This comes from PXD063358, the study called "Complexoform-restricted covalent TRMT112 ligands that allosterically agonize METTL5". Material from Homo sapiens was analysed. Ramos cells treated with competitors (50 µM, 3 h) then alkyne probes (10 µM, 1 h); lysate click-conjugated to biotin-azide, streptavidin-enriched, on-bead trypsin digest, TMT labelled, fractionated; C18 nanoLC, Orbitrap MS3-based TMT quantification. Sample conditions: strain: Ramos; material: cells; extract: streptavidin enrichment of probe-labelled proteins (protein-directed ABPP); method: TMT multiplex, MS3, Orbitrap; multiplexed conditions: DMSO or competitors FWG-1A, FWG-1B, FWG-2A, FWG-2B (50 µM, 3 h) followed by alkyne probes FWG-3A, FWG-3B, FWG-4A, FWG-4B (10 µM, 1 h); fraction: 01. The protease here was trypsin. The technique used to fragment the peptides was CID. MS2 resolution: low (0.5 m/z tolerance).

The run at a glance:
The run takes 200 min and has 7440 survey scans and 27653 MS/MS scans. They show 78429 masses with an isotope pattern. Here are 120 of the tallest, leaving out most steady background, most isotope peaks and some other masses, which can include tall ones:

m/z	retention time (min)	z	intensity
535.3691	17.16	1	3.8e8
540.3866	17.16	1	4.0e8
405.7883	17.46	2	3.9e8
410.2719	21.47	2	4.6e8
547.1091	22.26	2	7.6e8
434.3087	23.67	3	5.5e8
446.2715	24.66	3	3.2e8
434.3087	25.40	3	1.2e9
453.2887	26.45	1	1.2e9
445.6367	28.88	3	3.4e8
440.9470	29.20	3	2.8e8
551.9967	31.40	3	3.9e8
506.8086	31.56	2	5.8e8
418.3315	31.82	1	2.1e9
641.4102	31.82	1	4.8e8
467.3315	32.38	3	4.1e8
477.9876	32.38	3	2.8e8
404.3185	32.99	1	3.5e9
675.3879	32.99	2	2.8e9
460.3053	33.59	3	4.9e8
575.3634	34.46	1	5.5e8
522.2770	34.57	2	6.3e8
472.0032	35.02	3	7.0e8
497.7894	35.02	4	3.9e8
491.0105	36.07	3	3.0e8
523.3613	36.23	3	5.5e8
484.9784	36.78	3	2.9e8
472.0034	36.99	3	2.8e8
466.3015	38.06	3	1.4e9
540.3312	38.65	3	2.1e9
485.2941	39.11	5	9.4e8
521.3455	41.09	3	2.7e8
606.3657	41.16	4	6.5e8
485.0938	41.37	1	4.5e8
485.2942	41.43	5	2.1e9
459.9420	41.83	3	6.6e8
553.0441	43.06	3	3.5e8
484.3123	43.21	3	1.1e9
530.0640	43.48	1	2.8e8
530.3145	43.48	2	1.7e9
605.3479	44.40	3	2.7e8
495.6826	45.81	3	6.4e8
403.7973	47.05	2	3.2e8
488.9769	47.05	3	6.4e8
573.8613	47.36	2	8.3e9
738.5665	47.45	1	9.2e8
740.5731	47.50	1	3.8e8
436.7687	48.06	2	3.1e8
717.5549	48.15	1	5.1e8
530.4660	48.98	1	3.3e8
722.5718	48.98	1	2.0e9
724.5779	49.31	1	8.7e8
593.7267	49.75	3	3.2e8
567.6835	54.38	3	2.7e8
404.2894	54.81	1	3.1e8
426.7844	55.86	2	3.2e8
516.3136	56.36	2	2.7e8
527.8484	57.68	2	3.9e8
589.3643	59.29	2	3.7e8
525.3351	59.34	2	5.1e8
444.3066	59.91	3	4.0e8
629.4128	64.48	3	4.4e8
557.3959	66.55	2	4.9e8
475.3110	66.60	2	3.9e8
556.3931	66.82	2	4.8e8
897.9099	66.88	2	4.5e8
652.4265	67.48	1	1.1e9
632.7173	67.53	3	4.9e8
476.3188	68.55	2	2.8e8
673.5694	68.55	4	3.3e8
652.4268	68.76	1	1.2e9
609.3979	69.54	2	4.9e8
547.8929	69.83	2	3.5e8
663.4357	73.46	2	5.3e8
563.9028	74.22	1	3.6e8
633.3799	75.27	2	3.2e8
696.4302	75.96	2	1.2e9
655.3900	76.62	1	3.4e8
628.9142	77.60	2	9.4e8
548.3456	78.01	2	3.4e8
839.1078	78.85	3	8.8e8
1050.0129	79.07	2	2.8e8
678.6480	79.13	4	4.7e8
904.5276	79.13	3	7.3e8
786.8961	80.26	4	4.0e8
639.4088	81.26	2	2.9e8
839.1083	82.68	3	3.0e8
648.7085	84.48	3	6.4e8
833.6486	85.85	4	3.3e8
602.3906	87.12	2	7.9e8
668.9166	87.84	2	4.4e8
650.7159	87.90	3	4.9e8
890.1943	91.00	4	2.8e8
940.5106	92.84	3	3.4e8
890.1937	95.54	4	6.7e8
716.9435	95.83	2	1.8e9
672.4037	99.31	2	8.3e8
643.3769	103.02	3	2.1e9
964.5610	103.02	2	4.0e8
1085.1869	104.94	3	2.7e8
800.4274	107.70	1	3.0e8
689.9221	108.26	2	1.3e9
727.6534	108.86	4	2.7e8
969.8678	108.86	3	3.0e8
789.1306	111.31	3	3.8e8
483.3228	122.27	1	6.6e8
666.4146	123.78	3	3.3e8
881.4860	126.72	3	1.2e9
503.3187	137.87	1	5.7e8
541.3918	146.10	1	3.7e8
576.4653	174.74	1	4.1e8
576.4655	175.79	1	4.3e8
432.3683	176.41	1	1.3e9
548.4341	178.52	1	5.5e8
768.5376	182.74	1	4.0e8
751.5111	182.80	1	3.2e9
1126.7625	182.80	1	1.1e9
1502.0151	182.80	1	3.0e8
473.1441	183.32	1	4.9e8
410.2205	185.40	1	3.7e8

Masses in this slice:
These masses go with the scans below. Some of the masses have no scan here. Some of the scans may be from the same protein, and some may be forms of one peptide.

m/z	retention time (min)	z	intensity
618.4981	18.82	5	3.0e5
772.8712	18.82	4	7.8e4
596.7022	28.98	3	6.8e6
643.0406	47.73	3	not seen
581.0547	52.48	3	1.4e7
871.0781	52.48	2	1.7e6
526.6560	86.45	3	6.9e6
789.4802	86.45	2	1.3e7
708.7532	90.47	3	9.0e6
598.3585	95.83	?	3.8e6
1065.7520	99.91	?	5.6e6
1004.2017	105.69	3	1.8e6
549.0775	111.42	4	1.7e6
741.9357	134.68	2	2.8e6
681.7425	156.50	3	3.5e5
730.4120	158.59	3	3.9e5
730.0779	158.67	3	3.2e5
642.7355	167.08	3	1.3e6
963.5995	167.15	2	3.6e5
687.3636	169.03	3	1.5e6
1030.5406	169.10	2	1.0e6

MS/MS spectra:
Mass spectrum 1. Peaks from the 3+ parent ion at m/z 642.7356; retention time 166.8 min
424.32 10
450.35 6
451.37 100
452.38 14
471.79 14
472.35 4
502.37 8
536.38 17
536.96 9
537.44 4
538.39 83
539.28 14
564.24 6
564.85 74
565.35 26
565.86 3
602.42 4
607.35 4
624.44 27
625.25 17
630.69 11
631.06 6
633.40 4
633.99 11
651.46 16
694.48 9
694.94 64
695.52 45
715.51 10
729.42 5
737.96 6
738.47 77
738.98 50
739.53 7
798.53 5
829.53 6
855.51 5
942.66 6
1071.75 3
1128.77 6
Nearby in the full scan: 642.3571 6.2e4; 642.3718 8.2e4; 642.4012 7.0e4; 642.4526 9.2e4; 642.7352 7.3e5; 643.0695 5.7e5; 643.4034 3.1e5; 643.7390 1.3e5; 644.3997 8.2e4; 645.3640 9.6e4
Candidate: [TMTpro]-LALIGGLEGFLSK[TMTpro]
How sure: 99%
Annotation:
y1	451.37
y1 M+1	452.38
b7^2	471.79
b8^2	536.38
y2	538.39
y2 M+1	539.28
b9^2	564.85
b3	602.42
y3-H2O	633.40
y3	651.46
b11^2	694.94
b4	715.51
b12-H2O^2	729.42
b12^2	738.47
y4	798.53
b6	829.53
y5	855.51
b7	942.66
b8	1071.75
b9	1128.77

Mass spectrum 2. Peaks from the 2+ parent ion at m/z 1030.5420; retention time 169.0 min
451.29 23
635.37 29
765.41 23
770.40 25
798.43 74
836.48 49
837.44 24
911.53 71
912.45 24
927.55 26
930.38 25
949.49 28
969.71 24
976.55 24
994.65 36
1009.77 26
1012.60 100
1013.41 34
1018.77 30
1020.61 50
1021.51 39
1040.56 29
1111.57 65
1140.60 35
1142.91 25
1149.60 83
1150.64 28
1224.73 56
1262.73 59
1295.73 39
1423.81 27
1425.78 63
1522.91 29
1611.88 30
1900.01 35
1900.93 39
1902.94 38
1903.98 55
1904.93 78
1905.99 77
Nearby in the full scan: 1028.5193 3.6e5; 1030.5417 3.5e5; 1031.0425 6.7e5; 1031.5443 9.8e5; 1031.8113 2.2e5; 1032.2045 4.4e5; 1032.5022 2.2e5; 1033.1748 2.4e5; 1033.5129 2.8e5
Candidate: [TMTpro]-GSWYIEALAQVFSER
How sure: 99%
Annotation:
b3	635.37
y6	765.41
a4	770.40
b4	798.43
y7	836.48
y7 M+1	837.44
b5	911.53
b5 M+1	912.45
y8	949.49
a6	1012.60
y9	1020.61
b6	1040.56
b7	1111.57
y10	1149.60
y10 M+1	1150.64
b8	1224.73
y11	1262.73
b9	1295.73
b10	1423.81
y12	1425.78
b11	1522.91
y13	1611.88

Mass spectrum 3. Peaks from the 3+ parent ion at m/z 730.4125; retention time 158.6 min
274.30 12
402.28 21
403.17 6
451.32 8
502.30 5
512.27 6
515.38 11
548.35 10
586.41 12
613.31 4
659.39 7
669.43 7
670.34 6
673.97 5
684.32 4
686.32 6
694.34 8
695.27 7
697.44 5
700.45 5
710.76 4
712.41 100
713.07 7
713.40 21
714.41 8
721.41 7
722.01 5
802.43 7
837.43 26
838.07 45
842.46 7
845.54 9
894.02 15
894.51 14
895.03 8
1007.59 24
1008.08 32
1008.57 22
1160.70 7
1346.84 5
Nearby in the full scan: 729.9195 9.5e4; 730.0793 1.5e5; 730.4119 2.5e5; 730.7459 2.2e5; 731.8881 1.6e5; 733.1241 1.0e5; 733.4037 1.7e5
Candidate: [TMTpro]-ALAVWSLDWQQALQVR isolated at M+1
How sure: 90%
Annotation:
y2	274.30
y3	402.28
y3 M+1	403.17
y4	515.38
y5	586.41
b4	659.39
b9^2	673.97
y6-NH3	697.44
y6	714.41
b11^2	802.43
b12^2	837.43
y7	842.46
b5	845.54
b13^2	894.02
b15^2	1007.59
b8	1160.70
b9	1346.84

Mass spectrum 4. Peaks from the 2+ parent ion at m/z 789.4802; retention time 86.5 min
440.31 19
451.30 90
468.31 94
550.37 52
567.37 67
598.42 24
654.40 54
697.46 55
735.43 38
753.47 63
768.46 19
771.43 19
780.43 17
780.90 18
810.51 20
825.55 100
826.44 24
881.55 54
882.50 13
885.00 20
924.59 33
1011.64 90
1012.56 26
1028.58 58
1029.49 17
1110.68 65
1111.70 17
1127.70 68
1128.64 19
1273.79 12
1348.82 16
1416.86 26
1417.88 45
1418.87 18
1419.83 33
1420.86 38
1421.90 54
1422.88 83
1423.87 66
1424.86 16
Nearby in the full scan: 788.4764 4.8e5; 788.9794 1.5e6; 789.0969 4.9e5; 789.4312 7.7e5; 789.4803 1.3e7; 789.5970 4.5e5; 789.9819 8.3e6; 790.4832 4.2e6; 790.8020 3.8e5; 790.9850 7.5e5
Candidate: [TMTpro]-YVSVGAFVK[TMTpro]
How sure: 99%
Annotation:
a1	440.31
y1	451.30
b1	468.31
y2	550.37
b2	567.37
b3	654.40
y3	697.46
b4-H2O	735.43
b4	753.47
y4	768.46
prec-H2O^2	780.43
b5	810.51
y5	825.55
y5 M+1	826.44
b6	881.55
b6 M+1	882.50
y6	924.59
y7	1011.64
y7 M+1	1012.56
b7	1028.58
b7 M+1	1029.49
y8	1110.68
y8 M+1	1111.70
b8	1127.70
b8 M+1	1128.64

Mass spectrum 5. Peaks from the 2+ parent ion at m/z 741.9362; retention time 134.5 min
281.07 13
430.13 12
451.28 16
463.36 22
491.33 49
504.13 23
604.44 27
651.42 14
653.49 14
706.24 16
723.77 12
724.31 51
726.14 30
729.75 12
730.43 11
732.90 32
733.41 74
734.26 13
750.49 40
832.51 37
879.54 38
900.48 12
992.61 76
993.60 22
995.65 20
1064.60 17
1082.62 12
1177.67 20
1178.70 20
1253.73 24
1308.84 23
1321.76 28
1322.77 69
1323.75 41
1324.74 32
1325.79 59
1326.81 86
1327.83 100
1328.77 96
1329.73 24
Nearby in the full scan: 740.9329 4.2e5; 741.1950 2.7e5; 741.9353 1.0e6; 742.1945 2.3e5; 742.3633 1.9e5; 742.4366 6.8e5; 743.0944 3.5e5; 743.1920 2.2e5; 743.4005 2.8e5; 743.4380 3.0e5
Candidate: [TMTpro]-WIEVYSLLR
How sure: 99%
Annotation:
a1	463.36
b1	491.33
b2	604.44
y5	651.42
prec-H2O^2	732.90
b3	733.41
b3 M+1	734.26
y6	750.49
b4	832.51
y7	879.54
y8	992.61
y8 M+1	993.60
b5	995.65
b6-H2O	1064.60
b6	1082.62
b7-H2O	1177.67
b8	1308.84

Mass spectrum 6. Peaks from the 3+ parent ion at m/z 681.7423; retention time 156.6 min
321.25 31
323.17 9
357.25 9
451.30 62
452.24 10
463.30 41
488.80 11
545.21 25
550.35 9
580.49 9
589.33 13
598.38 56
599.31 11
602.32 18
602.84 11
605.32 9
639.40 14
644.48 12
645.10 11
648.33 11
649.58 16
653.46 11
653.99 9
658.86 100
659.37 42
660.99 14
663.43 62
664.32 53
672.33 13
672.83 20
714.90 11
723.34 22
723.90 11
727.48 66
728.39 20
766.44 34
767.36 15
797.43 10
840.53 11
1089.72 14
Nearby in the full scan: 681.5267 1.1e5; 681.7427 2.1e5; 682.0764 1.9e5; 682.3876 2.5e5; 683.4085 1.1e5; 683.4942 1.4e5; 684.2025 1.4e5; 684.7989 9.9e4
Candidate: [TMTpro]-SNFLPLLNIEFK[TMTpro]
How sure: 99%
Annotation:
y1	451.30
y1 M+1	452.24
b6^2	488.80
b7^2	545.21
y2	598.38
y2 M+1	599.31
b8^2	602.32
y8^2	639.40
b3	653.46
b9^2	658.86
b10^2	723.34
y3	727.48
y3 M+1	728.39
b4	766.44
b4 M+1	767.36
b11^2	797.43
y4	840.53
b7	1089.72

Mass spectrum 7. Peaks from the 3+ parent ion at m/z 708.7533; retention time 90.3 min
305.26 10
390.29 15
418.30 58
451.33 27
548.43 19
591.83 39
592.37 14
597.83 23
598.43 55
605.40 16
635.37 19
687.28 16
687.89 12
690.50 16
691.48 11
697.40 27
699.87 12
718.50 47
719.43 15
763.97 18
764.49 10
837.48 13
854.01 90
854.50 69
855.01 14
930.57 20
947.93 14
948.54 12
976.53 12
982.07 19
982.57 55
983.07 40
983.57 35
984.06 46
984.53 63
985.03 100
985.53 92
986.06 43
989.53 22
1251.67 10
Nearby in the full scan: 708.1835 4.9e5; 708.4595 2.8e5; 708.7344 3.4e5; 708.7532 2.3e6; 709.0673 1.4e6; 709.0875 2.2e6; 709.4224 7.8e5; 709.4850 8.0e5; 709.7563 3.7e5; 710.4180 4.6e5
Candidate: [TMTpro]-LPNYFVRPDLGPK[TMTpro]
How sure: 99%
Annotation:
a1	390.29
b1	418.30
y1	451.33
y2	548.43
b7^2	597.83
y3	605.40
y4	718.50
y4 M+1	719.43
a4	764.49
b12^2	837.48
y12^2	854.01
y6	930.57

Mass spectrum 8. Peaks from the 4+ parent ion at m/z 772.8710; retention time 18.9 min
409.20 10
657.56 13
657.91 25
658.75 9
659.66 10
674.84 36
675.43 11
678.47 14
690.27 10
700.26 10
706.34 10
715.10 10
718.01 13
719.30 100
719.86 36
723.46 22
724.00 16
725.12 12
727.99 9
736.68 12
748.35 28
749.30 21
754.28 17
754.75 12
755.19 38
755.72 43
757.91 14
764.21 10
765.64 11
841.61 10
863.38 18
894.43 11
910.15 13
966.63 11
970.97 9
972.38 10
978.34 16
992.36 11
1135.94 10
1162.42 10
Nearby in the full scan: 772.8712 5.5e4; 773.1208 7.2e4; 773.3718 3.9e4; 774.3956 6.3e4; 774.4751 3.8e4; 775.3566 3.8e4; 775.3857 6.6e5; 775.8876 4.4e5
Candidate: [TMTpro]-EEGAQTLEEDRAQTPHEDGGPQPHR
How sure: 90%
Annotation:
y3	409.20
y13-H2O^2	719.30
y7	748.35
y14^2	764.21
y8	863.38
y9	992.36
y20^2	1135.94

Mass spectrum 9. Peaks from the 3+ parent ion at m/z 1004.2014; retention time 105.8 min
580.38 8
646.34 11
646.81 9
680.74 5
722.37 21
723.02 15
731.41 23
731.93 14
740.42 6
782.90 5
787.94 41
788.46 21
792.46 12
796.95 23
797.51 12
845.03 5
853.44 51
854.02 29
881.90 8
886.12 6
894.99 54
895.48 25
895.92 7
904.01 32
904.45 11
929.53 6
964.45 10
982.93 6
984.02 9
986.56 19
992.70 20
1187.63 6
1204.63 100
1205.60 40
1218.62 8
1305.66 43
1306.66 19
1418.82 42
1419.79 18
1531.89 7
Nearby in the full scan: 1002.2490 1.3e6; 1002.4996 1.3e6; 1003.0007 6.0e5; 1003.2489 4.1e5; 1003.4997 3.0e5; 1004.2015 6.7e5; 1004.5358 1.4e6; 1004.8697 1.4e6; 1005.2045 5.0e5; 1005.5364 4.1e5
Candidate: [TMTpro]-SSTVLHTFNSTILTPVSNNNSGFLR
How sure: 90%
Annotation:
b3	580.38
b9^2	646.34
b12-H2O^2	787.94
b5	792.46
b12^2	796.95
b13^2	853.44
b14-H2O^2	894.99
b14^2	904.01
b6	929.53
y11-NH3	1187.63
y11	1204.63
y11 M+1	1205.60
y12	1305.66
y12 M+1	1306.66
y13 or b24^2	1418.82
y14	1531.89

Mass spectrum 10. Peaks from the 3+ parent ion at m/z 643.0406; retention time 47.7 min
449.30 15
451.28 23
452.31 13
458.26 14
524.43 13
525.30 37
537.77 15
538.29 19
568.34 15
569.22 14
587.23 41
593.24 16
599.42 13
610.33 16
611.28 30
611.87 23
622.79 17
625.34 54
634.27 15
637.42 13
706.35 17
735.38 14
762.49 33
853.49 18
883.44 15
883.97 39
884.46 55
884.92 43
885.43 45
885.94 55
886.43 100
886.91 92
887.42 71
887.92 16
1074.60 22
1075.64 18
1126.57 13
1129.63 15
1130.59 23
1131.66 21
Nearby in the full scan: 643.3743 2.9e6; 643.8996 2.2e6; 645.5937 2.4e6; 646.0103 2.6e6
Candidate: [TMTpro]-C[Carbamidomethyl]QIFPSK[TMTpro]PVSR
How sure: 90%
Annotation:
y4	458.26
y7^2	538.29
b2	593.24
y8^2	611.28
b3	706.35
b7^2	735.38
b4	853.49
y7	1074.60
y7 M+1	1075.64

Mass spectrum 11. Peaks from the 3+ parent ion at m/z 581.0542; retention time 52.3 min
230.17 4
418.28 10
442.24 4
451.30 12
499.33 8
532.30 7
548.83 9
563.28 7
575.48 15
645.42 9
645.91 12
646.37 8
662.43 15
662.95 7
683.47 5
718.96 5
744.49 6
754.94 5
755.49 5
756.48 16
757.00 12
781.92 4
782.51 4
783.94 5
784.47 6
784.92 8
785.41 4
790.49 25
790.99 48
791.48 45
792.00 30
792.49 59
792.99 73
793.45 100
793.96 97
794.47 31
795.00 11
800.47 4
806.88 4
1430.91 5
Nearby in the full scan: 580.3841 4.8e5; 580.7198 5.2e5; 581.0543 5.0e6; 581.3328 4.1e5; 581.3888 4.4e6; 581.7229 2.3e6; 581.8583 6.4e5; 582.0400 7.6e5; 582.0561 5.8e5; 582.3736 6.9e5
Candidate: [TMTpro]-LNIVNK[TMTpro]K[TMTpro]
How sure: 90%
Annotation:
b1	418.28
y1	451.30
y3^2	499.33
b2	532.30
y4^2	548.83
prec-H2O^3	575.48
b3	645.42
b6^2	645.91
y6^2	662.43
b4	744.49

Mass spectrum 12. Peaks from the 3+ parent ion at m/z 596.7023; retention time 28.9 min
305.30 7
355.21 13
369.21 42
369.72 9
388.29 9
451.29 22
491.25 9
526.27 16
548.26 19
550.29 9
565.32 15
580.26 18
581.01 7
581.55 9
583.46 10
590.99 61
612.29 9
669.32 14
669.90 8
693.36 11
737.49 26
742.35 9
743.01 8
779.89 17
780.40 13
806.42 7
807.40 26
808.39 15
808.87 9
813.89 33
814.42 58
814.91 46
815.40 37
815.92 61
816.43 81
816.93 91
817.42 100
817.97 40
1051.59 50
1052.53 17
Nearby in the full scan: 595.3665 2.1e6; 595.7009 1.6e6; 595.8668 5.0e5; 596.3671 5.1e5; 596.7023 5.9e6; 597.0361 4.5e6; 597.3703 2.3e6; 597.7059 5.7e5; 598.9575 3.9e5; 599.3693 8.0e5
Candidate: [TMTpro]-K[TMTpro]PFNQNK[TMTpro]
How sure: 99%
Annotation:
b1^2	369.21
y1	451.29
b3^2	491.25
y6^2	526.27
b4^2 or y2-NH3	548.26
y2	565.32
prec-H2O^3	590.99
b5^2	612.29
b6^2	669.32
y3	693.36
b1	737.49
a2	806.42
y4	807.40
y4 M+1	808.39
y6	1051.59
y6 M+1	1052.53

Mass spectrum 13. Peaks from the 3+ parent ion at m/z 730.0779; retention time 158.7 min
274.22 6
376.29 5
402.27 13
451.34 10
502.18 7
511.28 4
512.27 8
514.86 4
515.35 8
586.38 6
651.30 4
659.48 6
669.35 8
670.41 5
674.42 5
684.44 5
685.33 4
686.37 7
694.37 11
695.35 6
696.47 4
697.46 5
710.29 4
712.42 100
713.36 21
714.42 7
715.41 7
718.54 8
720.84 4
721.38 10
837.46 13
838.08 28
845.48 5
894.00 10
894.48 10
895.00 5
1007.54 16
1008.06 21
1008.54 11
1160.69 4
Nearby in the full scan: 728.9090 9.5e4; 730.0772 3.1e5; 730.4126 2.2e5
Candidate: [TMTpro]-ALAVWSLDWQQALQVR
How sure: 90%
Annotation:
y2	274.22
b1	376.29
y3	402.27
y8^2	514.86
y4	515.35
y5	586.38
b4	659.48
y6-NH3	697.46
b12^2	837.46
b5	845.48
b13^2	894.00
b15^2	1007.54
b8	1160.69

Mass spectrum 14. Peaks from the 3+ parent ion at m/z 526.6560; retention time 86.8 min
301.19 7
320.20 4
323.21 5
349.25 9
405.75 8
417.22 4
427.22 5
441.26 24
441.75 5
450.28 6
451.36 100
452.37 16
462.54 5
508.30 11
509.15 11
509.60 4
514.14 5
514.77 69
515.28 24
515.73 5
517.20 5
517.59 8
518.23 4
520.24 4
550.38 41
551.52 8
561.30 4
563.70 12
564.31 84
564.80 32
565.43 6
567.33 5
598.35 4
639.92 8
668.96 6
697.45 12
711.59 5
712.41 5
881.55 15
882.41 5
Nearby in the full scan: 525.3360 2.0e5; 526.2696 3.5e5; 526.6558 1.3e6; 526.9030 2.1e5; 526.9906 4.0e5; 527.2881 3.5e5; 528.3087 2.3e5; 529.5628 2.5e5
The same neutral mass as scan 4, at another charge and at about the same time. The peaks in common include scan 4's b2, b6, y1, y2 and y3.
Candidate: [TMTpro]-YVSVGAFVK[TMTpro]
How sure: 99%
Annotation:
y3^2	349.25
b5^2	405.75
b6^2	441.26
y1	451.36
y1 M+1	452.37
b7^2	514.77
y2	550.38
y2 M+1	551.52
b8^2	564.31
b2	567.33
y3	697.45
b6	881.55
b6 M+1	882.41

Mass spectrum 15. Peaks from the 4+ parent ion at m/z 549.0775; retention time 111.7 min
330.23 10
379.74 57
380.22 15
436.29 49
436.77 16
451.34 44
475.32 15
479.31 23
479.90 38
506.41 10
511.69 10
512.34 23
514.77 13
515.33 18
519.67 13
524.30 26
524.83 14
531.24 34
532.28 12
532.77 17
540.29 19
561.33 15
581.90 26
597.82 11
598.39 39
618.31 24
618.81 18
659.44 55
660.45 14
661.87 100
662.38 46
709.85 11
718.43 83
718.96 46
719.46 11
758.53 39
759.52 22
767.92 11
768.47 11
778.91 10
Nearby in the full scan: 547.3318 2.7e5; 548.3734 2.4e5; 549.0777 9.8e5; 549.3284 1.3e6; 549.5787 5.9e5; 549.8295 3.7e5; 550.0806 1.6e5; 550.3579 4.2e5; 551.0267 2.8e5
Candidate: [TMTpro]-GLALVLSNVHFTGEK[TMTpro]
How sure: 99%
Annotation:
y1	451.34
b2	475.32
b7^2	479.90
y7^2	561.33
y8^2	618.31
b4	659.44
b4 M+1	660.45
y9^2	661.87
y10^2	718.43
b5	758.53
b5 M+1	759.52
y11^2	767.92
b12^2	778.91

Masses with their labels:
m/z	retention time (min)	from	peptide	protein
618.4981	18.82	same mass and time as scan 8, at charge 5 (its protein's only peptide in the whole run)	[TMTpro]-EEGAQTLEEDRAQTPHEDGGPQPHR	TRIM56 (rests on one peptide)
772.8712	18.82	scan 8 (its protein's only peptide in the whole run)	[TMTpro]-EEGAQTLEEDRAQTPHEDGGPQPHR	TRIM56 (rests on one peptide)
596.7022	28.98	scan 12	[TMTpro]-K[TMTpro]PFNQNK[TMTpro]	PTPRC
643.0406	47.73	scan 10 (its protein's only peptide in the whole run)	[TMTpro]-C[Carbamidomethyl]QIFPSK[TMTpro]PVSR	CRBN (rests on one peptide)
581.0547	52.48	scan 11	[TMTpro]-LNIVNK[TMTpro]K[TMTpro]	PTPRC
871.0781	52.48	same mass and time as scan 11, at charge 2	[TMTpro]-LNIVNK[TMTpro]K[TMTpro]	PTPRC
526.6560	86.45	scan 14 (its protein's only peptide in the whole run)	[TMTpro]-YVSVGAFVK[TMTpro]	TMEM222 (rests on one peptide)
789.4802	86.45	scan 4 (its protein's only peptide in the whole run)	[TMTpro]-YVSVGAFVK[TMTpro]	TMEM222 (rests on one peptide)
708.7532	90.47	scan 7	[TMTpro]-LPNYFVRPDLGPK[TMTpro]	KDM3A
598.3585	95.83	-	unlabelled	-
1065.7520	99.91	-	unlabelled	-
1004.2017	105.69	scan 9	[TMTpro]-SSTVLHTFNSTILTPVSNNNSGFLR	KDM3A
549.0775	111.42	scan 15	[TMTpro]-GLALVLSNVHFTGEK[TMTpro]	CASP2
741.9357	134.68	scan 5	[TMTpro]-WIEVYSLLR	KDM3A
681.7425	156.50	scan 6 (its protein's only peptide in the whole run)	[TMTpro]-SNFLPLLNIEFK[TMTpro]	DENND4C (rests on one peptide)
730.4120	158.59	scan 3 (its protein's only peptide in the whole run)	[TMTpro]-ALAVWSLDWQQALQVR isolated at M+1	GNB1L (rests on one peptide)
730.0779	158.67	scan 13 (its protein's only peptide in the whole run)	[TMTpro]-ALAVWSLDWQQALQVR	GNB1L (rests on one peptide)
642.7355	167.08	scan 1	[TMTpro]-LALIGGLEGFLSK[TMTpro]	PTCD1
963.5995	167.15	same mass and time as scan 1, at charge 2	[TMTpro]-LALIGGLEGFLSK[TMTpro]	PTCD1
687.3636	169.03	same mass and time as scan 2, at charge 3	[TMTpro]-GSWYIEALAQVFSER	CASP2
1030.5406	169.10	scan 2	[TMTpro]-GSWYIEALAQVFSER	CASP2

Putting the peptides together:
- Scans 2 and 15: 2 peptides of Caspase-2 (CASP2, P42575). These scans cover residues 200-214 and 383-397 of its 452 residues.
- Scans 5, 7 and 9: 3 peptides of Lysine-specific demethylase 3A (KDM3A, Q9Y4C1). These scans cover residues 77-85, 862-886 and 1087-1099 of its 1321 residues.
- Scans 11 and 12: 2 peptides of Receptor-type tyrosine-protein phosphatase C (PTPRC, P08575). These scans cover residues 674-680 and 797-803 of its 1306 residues.